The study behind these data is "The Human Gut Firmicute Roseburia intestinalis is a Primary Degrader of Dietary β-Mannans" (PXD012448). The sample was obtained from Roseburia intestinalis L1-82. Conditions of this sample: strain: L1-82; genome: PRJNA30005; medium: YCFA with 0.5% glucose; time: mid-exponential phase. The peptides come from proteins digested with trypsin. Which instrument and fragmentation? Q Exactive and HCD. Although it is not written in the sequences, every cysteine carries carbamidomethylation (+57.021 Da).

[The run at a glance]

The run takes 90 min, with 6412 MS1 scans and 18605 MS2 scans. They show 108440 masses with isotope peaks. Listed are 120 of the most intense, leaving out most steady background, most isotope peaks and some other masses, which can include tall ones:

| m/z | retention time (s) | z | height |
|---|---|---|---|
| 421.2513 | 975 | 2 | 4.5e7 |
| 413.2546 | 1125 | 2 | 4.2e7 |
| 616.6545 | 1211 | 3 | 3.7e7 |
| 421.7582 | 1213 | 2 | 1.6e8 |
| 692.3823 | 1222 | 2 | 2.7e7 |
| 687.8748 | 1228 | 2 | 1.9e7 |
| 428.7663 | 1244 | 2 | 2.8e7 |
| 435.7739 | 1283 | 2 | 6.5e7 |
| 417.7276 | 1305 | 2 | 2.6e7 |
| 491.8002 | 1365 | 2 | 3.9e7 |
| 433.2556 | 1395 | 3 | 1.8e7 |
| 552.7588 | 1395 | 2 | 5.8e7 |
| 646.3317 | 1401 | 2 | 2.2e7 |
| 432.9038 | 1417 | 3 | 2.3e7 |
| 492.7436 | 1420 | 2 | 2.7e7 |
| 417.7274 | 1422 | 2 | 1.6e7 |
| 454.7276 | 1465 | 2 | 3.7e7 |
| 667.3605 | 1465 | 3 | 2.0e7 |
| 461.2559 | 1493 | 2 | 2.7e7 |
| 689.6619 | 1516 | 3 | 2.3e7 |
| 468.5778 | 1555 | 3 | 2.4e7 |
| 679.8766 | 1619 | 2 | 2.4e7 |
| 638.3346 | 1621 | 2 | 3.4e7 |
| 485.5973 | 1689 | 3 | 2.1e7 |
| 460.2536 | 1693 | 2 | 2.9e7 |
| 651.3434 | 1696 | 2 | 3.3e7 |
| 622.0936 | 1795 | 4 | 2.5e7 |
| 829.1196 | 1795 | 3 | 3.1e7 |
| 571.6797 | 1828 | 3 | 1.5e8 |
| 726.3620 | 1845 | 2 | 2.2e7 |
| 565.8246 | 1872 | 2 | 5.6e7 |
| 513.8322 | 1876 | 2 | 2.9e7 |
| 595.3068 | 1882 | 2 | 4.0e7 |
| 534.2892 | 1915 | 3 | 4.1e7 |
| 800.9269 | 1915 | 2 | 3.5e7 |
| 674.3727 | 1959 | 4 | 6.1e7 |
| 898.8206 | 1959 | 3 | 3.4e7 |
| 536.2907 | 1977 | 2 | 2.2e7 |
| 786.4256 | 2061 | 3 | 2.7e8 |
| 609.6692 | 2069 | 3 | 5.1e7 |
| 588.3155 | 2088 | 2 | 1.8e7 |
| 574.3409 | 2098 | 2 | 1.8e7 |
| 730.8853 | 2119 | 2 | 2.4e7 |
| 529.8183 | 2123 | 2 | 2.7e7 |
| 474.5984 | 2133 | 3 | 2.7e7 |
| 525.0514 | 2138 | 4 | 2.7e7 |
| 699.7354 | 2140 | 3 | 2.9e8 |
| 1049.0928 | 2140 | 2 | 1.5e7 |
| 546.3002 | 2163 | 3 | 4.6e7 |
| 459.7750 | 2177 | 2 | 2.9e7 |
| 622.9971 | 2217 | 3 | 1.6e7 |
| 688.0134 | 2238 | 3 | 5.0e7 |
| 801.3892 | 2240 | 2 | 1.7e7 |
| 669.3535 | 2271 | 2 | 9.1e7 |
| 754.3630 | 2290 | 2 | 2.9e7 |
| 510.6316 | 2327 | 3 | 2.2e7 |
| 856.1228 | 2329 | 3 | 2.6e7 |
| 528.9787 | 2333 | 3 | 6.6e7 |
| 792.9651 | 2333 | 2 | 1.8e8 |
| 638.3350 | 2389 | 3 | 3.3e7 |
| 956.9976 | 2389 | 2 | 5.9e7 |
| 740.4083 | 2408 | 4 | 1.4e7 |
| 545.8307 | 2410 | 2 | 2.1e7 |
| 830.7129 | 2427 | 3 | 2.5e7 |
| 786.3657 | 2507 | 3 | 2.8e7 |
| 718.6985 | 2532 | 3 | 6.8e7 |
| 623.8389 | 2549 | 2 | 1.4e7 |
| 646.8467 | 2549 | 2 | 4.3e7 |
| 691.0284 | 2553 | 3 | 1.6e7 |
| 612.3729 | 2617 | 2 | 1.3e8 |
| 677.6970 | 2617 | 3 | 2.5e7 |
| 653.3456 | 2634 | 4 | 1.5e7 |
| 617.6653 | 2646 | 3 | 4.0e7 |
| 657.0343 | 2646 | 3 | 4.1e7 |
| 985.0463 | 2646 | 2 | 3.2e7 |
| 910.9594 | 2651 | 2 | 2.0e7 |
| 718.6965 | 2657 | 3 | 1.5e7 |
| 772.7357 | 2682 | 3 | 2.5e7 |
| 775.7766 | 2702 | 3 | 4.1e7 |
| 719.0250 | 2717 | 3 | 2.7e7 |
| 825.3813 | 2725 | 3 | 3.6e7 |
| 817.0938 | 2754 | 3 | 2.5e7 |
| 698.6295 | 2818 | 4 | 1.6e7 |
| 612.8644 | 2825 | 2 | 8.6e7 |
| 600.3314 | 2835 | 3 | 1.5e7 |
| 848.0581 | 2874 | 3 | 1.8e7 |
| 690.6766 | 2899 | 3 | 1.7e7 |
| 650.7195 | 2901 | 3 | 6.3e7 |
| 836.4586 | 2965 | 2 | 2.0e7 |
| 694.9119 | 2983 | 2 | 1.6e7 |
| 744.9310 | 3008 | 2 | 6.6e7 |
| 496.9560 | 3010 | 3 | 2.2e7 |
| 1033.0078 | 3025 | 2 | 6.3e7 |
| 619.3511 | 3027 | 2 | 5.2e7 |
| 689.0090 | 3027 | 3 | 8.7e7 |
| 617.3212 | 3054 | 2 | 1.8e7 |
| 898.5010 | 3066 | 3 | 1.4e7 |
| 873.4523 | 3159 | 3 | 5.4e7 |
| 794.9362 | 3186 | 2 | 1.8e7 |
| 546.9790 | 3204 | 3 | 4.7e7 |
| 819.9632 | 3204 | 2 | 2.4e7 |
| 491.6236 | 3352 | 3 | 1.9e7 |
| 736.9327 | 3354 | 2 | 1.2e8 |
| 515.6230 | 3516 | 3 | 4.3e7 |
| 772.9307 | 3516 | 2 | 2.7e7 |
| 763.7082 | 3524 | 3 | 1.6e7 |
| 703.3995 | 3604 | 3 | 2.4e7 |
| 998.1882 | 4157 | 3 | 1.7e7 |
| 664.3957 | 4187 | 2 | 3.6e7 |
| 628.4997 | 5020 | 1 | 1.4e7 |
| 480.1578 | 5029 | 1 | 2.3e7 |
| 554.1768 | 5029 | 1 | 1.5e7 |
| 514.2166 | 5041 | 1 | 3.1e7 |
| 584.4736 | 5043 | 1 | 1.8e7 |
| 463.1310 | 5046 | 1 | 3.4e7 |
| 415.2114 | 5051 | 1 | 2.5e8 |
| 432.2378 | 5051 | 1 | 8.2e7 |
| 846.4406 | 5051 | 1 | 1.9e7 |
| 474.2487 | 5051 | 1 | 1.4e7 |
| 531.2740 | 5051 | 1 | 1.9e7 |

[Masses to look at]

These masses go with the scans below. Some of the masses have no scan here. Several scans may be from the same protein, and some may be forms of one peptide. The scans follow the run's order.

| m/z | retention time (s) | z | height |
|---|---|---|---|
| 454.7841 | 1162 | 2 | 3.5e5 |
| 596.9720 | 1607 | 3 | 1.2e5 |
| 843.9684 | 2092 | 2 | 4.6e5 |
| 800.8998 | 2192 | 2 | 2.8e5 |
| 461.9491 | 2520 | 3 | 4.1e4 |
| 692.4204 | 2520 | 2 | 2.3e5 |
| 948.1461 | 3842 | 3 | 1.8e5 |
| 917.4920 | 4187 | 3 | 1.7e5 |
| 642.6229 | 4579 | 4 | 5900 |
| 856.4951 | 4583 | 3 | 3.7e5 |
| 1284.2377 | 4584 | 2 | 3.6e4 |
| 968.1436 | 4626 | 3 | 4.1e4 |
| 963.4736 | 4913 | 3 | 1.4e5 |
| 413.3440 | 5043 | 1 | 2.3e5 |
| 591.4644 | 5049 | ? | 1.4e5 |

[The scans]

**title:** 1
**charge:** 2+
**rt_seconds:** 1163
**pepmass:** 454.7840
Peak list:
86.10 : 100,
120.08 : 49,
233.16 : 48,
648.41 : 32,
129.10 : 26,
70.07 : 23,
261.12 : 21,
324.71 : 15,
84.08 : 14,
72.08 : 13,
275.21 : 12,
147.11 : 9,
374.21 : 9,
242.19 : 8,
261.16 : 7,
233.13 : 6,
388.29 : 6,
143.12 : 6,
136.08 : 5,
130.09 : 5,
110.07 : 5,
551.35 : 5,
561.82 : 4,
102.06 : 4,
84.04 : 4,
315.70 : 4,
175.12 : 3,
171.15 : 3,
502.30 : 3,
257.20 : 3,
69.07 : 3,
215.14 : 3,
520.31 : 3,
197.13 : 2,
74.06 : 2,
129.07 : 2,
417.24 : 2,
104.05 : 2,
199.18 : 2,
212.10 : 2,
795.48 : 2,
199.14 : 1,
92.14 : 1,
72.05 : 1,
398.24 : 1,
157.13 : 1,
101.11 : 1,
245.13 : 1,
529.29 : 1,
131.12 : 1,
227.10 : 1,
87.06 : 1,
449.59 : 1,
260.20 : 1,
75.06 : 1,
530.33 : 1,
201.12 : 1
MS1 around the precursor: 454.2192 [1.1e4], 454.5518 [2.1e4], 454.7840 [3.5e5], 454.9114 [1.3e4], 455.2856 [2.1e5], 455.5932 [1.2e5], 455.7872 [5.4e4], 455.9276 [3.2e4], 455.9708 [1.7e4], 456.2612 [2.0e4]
Possible identities:
1) IFPYIKK (confidence 0.99)
Peak assignments: [(147.11, "y1"), (275.21, "y2"), (388.29, "y3"), (551.35, "y4"), (648.41, "y5"), (324.71, "y5²⁺"), (795.48, "y6"), (398.24, "y6²⁺"), (261.16, "b2"), (129.10, "y1-H2O"), (130.09, "y1-NH3"), (257.20, "y2-H2O"), (233.16, "a2"), (233.13, "int. PY-CO"), (242.19, "int. IK"), (245.13, "int. FP"), (261.12, "int. PY"), (374.21, "int. PYI"), (502.30, "int. PYIK"), (70.07, "imm P"), (84.08, "imm K-NH3"), (86.10, "imm L/I"), (101.11, "imm K"), (120.08, "imm F"), (136.08, "imm Y")]

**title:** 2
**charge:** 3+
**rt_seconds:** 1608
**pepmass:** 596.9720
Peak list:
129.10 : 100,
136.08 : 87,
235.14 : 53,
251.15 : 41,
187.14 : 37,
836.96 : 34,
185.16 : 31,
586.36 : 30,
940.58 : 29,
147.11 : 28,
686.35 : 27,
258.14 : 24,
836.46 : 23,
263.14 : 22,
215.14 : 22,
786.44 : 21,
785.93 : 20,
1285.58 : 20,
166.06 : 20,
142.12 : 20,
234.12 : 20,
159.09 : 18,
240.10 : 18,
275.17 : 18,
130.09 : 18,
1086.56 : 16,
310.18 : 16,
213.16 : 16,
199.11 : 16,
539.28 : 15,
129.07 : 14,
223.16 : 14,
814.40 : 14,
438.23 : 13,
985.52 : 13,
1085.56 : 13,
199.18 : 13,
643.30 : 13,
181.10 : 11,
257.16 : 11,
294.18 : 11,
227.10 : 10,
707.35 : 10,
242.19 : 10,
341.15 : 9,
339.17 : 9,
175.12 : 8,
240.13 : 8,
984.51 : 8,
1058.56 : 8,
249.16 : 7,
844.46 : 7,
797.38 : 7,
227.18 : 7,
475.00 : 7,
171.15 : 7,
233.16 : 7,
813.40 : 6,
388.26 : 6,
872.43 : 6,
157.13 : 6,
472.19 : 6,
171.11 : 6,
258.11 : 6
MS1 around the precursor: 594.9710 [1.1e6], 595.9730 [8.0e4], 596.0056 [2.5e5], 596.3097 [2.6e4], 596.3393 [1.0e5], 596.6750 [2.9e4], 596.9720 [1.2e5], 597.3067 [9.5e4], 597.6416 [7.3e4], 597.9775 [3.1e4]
Possible identities:
1) VYLKPENMQFTGAYK (confidence 0.99)
Peak assignments: [(147.11, "y1"), (310.18, "y2"), (438.23, "y4"), (539.28, "y5"), (686.35, "y6"), (1285.58, "y11"), (643.30, "y11²⁺"), (707.35, "y12²⁺"), (263.14, "b2"), (844.46, "b7"), (129.10, "y1-H2O"), (130.09, "y1-NH3"), (797.38, "y7-NH3"), (235.14, "a2"), (341.15, "int. PEN"), (472.19, "int. PENM"), (136.08, "imm Y")]

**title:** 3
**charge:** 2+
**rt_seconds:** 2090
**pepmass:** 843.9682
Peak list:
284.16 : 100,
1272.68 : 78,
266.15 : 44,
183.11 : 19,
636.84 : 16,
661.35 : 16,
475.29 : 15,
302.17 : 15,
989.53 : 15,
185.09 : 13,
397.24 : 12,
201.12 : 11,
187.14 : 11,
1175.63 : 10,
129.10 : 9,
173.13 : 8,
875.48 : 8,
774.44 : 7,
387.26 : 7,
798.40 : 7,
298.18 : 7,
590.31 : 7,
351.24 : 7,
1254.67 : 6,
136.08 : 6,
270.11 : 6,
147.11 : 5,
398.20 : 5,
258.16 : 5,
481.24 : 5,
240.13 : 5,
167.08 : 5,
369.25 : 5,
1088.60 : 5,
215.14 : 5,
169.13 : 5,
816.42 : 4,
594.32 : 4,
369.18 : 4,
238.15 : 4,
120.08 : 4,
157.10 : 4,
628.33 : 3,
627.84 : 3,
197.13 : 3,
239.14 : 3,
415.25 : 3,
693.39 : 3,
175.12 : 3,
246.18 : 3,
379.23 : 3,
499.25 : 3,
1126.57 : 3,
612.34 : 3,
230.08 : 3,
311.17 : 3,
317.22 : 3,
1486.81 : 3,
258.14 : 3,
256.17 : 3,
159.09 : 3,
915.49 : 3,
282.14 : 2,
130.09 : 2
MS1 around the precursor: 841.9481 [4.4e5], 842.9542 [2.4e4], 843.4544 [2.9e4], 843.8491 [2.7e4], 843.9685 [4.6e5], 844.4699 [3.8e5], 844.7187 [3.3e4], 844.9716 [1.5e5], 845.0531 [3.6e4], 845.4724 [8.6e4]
Possible identities:
1) VTTLPSVNTIADGTAVK (confidence 0.99)
Peak assignments: [(147.11, "y1"), (246.18, "y2"), (317.22, "y3"), (475.29, "y5"), (590.31, "y6"), (661.35, "y7"), (774.44, "y8"), (875.48, "y9"), (989.53, "y10"), (1088.60, "y11"), (1175.63, "y12"), (1272.68, "y13"), (636.84, "y13²⁺"), (693.39, "y14²⁺"), (1486.81, "y15"), (201.12, "b2"), (302.17, "b3"), (415.25, "b4"), (129.10, "y1-H2O"), (130.09, "y1-NH3"), (1254.67, "y13-H2O"), (627.84, "y13-H2O²⁺"), (628.33, "y13-NH3²⁺"), (183.11, "b2-H2O"), (284.16, "b3-H2O"), (397.24, "b4-H2O"), (173.13, "a2"), (387.26, "a4"), (157.10, "int. PS-CO"), (167.08, "int. PS-H2O"), (185.09, "int. PS"), (187.14, "int. TL-CO"), (197.13, "int. TL-H2O"), (215.14, "int. TL"), (298.18, "int. LPS"), (398.20, "int. PSVN"), (499.25, "int. PSVNT"), (612.34, "int. PSVNTI")]

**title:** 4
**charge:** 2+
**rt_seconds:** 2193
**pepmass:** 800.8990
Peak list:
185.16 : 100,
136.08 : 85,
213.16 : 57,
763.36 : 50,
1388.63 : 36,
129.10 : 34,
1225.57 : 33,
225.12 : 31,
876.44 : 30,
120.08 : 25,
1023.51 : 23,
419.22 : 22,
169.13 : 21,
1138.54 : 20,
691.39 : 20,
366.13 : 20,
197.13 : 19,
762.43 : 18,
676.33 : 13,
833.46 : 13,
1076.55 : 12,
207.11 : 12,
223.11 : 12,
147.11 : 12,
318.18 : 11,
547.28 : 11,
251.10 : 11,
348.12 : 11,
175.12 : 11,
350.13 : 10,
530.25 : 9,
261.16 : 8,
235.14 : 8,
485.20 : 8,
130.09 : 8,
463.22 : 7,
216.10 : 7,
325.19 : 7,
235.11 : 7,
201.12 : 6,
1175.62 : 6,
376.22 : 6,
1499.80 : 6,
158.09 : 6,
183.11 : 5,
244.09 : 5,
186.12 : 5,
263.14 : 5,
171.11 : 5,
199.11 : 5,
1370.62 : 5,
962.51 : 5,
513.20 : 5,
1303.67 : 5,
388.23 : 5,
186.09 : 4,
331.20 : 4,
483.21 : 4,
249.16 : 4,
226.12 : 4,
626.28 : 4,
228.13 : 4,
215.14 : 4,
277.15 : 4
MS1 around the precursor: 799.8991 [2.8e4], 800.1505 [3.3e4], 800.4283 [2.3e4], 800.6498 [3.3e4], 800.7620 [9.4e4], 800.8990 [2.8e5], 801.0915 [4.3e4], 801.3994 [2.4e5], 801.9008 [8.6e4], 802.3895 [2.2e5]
Possible identities:
1) LVYSDFLSEQTGNK (confidence 0.99)
Peak assignments: [(147.11, "y1"), (261.16, "y2"), (318.18, "y3"), (419.22, "y4"), (547.28, "y5"), (676.33, "y6"), (763.36, "y7"), (876.44, "y8"), (1023.51, "y9"), (1138.54, "y10"), (1225.57, "y11"), (1388.63, "y12"), (213.16, "b2"), (376.22, "b3"), (129.10, "y1-H2O"), (130.09, "y1-NH3"), (530.25, "y5-NH3"), (1370.62, "y12-H2O"), (185.16, "a2"), (183.11, "int. LS-H2O"), (201.12, "int. LS"), (223.11, "int. YS-CO"), (235.14, "int. VY-CO"), (251.10, "int. YS"), (263.14, "int. VY"), (348.12, "int. YSD-H2O"), (350.13, "int. SDF"), (366.13, "int. YSD"), (463.22, "int. SDFL"), (513.20, "int. YSDF"), (120.08, "imm F"), (136.08, "imm Y")]

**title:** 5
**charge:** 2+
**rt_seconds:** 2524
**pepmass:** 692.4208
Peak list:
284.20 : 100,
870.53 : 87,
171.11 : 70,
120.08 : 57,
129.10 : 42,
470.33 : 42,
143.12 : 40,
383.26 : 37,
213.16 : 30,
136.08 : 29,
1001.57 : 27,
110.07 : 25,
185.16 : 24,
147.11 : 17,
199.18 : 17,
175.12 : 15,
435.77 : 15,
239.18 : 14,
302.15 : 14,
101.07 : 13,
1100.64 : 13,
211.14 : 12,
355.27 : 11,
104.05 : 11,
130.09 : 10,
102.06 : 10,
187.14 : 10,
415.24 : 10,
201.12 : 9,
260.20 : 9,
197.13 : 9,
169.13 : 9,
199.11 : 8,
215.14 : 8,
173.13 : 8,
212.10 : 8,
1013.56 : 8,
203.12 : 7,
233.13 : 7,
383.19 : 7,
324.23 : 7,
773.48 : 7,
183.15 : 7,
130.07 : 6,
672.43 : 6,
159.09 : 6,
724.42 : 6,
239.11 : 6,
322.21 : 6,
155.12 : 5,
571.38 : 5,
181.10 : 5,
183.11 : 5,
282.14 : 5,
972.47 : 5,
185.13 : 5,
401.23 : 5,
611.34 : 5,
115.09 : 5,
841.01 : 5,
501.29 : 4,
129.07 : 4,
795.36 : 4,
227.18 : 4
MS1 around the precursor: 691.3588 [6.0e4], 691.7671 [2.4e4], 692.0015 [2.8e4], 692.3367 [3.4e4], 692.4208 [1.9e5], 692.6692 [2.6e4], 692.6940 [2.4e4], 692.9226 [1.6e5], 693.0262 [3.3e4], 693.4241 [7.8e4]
Possible identities:
1) AVIVMPTTTPLIK (confidence 0.99)
Peak assignments: [(147.11, "y1"), (260.20, "y2"), (470.33, "y4"), (571.38, "y5"), (672.43, "y6"), (773.48, "y7"), (870.53, "y8"), (435.77, "y8²⁺"), (1001.57, "y9"), (501.29, "y9²⁺"), (1100.64, "y10"), (171.11, "b2"), (284.20, "b3"), (383.26, "b4"), (129.10, "y1-H2O"), (130.09, "y1-NH3"), (355.27, "y3-H2O"), (143.12, "a2"), (181.10, "int. PT-H2O"), (183.15, "int. PL-CO"), (185.16, "int. VI-CO"), (199.11, "int. PT"), (199.18, "int. LI-CO"), (211.14, "int. PL"), (213.16, "int. VI"), (227.18, "int. LI"), (324.23, "int. PLI"), (611.34, "int. PTTTPL"), (104.05, "imm M")]

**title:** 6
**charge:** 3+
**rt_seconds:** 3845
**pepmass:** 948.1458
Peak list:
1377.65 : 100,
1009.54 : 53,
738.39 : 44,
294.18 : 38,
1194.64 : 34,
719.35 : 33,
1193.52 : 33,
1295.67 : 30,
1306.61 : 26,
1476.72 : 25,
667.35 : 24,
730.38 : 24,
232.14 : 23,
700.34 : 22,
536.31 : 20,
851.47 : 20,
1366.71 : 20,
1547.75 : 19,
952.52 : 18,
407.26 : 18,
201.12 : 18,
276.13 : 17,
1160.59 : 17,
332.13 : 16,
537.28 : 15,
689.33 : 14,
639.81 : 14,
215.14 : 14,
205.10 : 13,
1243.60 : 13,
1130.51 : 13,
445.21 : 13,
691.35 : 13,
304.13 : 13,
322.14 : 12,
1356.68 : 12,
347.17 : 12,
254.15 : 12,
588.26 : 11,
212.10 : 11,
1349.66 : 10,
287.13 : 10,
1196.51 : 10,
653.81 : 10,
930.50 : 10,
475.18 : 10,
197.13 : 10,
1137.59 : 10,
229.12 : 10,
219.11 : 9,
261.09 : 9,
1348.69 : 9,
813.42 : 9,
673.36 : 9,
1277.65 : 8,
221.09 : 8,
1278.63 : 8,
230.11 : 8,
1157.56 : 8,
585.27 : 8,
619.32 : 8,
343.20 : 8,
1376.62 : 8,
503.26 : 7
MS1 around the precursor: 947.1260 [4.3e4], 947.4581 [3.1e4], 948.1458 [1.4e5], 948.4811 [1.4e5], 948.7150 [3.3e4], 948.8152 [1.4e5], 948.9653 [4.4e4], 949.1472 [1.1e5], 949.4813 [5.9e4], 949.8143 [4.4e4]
Possible identities:
1) GYTFIHPFDDLAVATGQGTIAMEIFK (confidence 0.99)
Peak assignments: [(294.18, "y2"), (407.26, "y3"), (536.31, "y4"), (667.35, "y5"), (738.39, "y6"), (851.47, "y7"), (952.52, "y8"), (1009.54, "y9"), (1137.59, "y10"), (1295.67, "y12"), (1366.71, "y13"), (221.09, "b2"), (322.14, "b3"), (719.35, "b6"), (1193.52, "b10"), (1306.61, "b11"), (653.81, "b11²⁺"), (1377.65, "b12"), (689.33, "b12²⁺"), (1476.72, "b13"), (1547.75, "b14"), (1277.65, "y12-H2O"), (1348.69, "y13-H2O"), (304.13, "b3-H2O"), (588.26, "b10-H2O²⁺"), (691.35, "a6"), (197.13, "int. TI-H2O"), (201.12, "int. DL-CO"), (212.10, "int. ATG-H2O"), (215.14, "int. TI"), (229.12, "int. DL"), (230.11, "int. ATG"), (261.09, "int. ME"), (287.13, "int. TGQ"), (332.13, "int. AME"), (343.20, "int. AVAT"), (445.21, "int. IAME"), (475.18, "int. PFDD")]

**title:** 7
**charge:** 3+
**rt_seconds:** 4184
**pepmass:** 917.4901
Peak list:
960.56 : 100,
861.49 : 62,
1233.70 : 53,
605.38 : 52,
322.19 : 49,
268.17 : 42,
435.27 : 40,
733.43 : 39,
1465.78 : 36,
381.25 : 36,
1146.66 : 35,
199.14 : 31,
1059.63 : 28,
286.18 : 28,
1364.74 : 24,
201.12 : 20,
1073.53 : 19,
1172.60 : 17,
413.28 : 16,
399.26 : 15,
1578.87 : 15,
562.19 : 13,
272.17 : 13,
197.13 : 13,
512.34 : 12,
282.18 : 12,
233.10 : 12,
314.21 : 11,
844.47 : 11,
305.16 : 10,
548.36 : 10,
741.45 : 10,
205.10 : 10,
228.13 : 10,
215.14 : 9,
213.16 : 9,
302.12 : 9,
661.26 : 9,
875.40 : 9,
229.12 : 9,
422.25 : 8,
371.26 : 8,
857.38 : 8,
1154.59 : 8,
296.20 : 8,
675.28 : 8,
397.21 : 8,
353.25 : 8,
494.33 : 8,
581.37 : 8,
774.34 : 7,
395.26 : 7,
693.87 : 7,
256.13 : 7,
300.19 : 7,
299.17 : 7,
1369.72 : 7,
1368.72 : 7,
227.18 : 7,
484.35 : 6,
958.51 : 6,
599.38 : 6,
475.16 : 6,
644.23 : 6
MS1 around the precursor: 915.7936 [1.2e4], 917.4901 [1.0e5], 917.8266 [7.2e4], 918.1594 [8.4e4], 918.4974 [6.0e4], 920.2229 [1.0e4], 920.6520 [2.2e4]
Possible identities:
1) VVSILSGGNMDVITMSSVVQQGLIFR (confidence 0.99)
Peak assignments: [(322.19, "y2"), (435.27, "y3"), (548.36, "y4"), (605.38, "y5"), (733.43, "y6"), (861.49, "y7"), (960.56, "y8"), (1059.63, "y9"), (1146.66, "y10"), (1233.70, "y11"), (1364.74, "y12"), (1465.78, "y13"), (1578.87, "y14"), (199.14, "b2"), (286.18, "b3"), (399.26, "b4"), (512.34, "b5"), (599.38, "b6"), (958.51, "b10"), (1073.53, "b11"), (1172.60, "b12"), (305.16, "y2-NH3"), (844.47, "y7-NH3"), (268.17, "b3-H2O"), (381.25, "b4-H2O"), (494.33, "b5-H2O"), (581.37, "b6-H2O"), (1154.59, "b12-H2O"), (1368.72, "b14-H2O"), (371.26, "a4"), (484.35, "a5"), (197.13, "int. IT-H2O"), (201.12, "int. SI"), (205.10, "int. TM-CO"), (213.16, "int. VI"), (215.14, "int. IT"), (227.18, "int. IL"), (228.13, "int. VQ"), (233.10, "int. TM"), (282.18, "int. VSI-H2O"), (296.20, "int. SIL-H2O"), (299.17, "int. QGL"), (300.19, "int. VSI"), (314.21, "int. SIL"), (413.28, "int. VSIL"), (1369.72, "b14-H2O isotope")]

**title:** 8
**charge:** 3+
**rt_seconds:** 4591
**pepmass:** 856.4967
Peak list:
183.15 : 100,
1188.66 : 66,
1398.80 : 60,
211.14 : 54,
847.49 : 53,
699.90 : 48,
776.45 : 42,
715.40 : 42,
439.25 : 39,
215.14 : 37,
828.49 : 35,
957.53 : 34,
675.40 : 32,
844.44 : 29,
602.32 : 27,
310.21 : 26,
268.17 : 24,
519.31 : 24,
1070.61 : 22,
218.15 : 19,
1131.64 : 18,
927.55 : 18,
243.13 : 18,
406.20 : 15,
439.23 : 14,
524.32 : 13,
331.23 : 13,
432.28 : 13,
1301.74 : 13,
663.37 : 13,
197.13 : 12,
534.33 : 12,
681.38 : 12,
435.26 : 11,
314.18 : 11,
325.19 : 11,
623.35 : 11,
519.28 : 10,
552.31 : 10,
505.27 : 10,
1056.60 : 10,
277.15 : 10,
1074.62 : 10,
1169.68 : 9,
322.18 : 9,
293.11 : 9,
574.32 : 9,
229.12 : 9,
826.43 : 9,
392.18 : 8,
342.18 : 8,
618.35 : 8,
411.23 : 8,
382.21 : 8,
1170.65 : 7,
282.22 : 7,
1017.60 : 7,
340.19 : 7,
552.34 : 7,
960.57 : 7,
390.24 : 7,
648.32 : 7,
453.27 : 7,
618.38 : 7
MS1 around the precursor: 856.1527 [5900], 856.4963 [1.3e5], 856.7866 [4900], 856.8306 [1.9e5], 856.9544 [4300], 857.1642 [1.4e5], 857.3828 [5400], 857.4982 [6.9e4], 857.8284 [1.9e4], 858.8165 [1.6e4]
Possible identities:
1) ELPLVEYILVPIGGGGLATGVSTLAK (confidence 0.99)
Peak assignments: [(218.15, "y2"), (331.23, "y3"), (432.28, "y4"), (519.31, "y5"), (618.38, "y6"), (675.40, "y7"), (776.45, "y8"), (847.49, "y9"), (960.57, "y10"), (1017.60, "y11"), (1074.62, "y12"), (1131.64, "y13"), (1188.66, "y14"), (1301.74, "y15"), (1398.80, "y16"), (699.90, "y16²⁺"), (243.13, "b2"), (340.19, "b3"), (453.27, "b4"), (552.34, "b5"), (681.38, "b6"), (844.44, "b7"), (957.53, "b8"), (1070.61, "b9"), (1169.68, "b10"), (1056.60, "y12-H2O"), (1170.65, "y14-H2O"), (322.18, "b3-H2O"), (435.26, "b4-H2O"), (534.33, "b5-H2O"), (663.37, "b6-H2O"), (826.43, "b7-H2O"), (215.14, "a2"), (183.15, "int. LP-CO"), (197.13, "int. VP"), (211.14, "int. LP"), (229.12, "int. VE"), (268.17, "int. PIG"), (277.15, "int. YI"), (293.11, "int. EY"), (310.21, "int. PLV"), (325.19, "int. PIGG"), (382.21, "int. PIGGG"), (390.24, "int. YIL"), (392.18, "int. VEY"), (406.20, "int. EYI"), (439.23, "int. PIGGGG"), (439.25, "int. PLVE"), (505.27, "int. LVEY"), (519.28, "int. EYIL"), (602.32, "int. PLVEY"), (715.40, "int. PLVEYI")]

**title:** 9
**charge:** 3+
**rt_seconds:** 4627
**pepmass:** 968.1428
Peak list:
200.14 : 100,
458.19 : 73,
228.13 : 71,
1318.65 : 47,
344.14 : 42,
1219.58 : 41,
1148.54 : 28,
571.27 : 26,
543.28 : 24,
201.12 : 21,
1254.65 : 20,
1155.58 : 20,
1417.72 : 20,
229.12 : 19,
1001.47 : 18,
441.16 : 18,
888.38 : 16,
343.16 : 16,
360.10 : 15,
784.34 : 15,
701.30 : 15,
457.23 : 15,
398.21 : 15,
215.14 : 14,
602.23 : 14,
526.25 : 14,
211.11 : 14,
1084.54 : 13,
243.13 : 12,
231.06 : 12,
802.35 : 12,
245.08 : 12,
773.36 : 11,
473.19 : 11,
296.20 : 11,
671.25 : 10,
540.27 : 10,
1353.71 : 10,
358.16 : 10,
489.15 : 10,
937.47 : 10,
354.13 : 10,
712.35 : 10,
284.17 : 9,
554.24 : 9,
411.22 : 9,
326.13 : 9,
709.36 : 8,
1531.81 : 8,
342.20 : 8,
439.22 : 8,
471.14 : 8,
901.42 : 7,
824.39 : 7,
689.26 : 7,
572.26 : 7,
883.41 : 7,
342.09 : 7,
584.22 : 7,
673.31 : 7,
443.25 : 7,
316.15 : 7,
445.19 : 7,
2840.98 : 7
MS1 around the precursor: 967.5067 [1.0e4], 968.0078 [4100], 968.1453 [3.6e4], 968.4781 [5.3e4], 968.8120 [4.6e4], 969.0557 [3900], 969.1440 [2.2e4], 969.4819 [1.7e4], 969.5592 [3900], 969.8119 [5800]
Possible identities:
1) NLDDIITVEDDELVVAFLDM[+15.9949]VENHK (confidence 0.99)
Peak assignments: [(284.17, "y2"), (398.21, "y3"), (773.36, "y6"), (888.38, "y7"), (1001.47, "y8"), (1148.54, "y9"), (1219.58, "y10"), (1318.65, "y11"), (1417.72, "y12"), (709.36, "y12²⁺"), (228.13, "b2"), (343.16, "b3"), (458.19, "b4"), (571.27, "b5"), (824.39, "y7-CH4SO"), (937.47, "y8-CH4SO"), (1084.54, "y9-CH4SO"), (1155.58, "y10-CH4SO"), (1254.65, "y11-CH4SO"), (1353.71, "y12-CH4SO"), (211.11, "b2-NH3"), (326.13, "b3-NH3"), (441.16, "b4-NH3"), (554.24, "b5-NH3"), (200.14, "a2"), (543.28, "a5"), (201.12, "int. TV"), (215.14, "int. IT"), (229.12, "int. LD"), (231.06, "int. DD"), (243.13, "int. EL"), (245.08, "int. ED"), (342.09, "int. EDD-H2O"), (342.20, "int. DII"), (344.14, "int. LDD"), (358.16, "int. DEL"), (360.10, "int. EDD"), (443.25, "int. DIIT"), (445.19, "int. TVED"), (457.23, "int. LDDI"), (473.19, "int. DDEL"), (489.15, "int. EDDE")]

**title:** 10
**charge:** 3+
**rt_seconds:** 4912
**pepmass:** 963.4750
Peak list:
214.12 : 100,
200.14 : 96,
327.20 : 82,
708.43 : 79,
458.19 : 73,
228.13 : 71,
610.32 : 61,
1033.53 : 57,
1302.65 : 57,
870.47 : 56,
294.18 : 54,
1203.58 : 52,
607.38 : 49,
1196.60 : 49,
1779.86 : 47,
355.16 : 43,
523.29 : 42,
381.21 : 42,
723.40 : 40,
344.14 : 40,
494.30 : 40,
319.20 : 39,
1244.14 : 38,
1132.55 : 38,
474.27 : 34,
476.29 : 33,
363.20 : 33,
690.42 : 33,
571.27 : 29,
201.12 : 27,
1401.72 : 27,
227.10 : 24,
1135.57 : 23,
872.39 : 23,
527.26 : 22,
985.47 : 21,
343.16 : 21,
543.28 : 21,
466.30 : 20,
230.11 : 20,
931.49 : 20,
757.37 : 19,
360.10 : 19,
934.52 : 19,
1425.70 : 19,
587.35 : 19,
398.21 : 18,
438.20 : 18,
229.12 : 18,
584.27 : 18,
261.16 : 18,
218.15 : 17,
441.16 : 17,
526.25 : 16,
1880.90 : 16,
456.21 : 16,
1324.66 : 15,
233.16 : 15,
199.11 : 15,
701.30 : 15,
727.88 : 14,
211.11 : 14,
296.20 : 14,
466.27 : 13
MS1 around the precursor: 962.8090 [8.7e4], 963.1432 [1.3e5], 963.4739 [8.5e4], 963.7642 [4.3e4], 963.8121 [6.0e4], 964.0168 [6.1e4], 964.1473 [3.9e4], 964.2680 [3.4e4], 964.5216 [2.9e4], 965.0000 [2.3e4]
Possible identities:
1) NLDDIITVEDDELVVAFLDMVENHK as its M+2 isotope (confidence 0.99)
Peak assignments: [(398.21, "y3"), (527.26, "y4"), (757.37, "y6"), (872.39, "y7"), (985.47, "y8"), (1132.55, "y9"), (1203.58, "y10"), (1302.65, "y11"), (1401.72, "y12"), (228.13, "b2"), (343.16, "b3"), (458.19, "b4"), (571.27, "b5"), (211.11, "b2-NH3"), (441.16, "b4-NH3"), (200.14, "a2"), (543.28, "a5"), (344.14, "int. LDD"), (360.10, "int. EDD")]

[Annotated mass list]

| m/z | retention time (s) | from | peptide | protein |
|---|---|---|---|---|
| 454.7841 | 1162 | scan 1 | IFPYIKK | ilvA |
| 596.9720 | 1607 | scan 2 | VYLKPENMQFTGAYK | ilvA |
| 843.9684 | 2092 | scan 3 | VTTLPSVNTIADGTAVK | ilvA |
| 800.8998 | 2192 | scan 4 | LVYSDFLSEQTGNK | ilvA |
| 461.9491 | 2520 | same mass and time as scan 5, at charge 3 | AVIVMPTTTPLIK | ilvA |
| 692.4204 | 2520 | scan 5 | AVIVMPTTTPLIK | ilvA |
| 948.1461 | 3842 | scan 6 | GYTFIHPFDDLAVATGQGTIAMEIFK | ilvA |
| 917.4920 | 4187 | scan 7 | VVSILSGGNMDVITMSSVVQQGLIFR | ilvA |
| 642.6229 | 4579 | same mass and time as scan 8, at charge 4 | ELPLVEYILVPIGGGGLATGVSTLAK | ilvA |
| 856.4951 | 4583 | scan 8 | ELPLVEYILVPIGGGGLATGVSTLAK | ilvA |
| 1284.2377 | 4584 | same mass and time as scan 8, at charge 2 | ELPLVEYILVPIGGGGLATGVSTLAK | ilvA |
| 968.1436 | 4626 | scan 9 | NLDDIITVEDDELVVAFLDM[+15.9949]VENHK | ilvA |
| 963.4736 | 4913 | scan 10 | NLDDIITVEDDELVVAFLDMVENHK as its M+2 isotope | ilvA |
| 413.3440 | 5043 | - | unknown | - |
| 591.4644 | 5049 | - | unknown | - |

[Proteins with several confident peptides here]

- Scans 1, 2, 3, 4, 5, 6, 7, 8, 9 and 10: 9 peptides of threonine ammonia-lyase (ilvA, C7GEW0). These scans cover residues 25-53, 96-108, 141-192, 220-236, 242-273 and 297-322 of its 405 residues.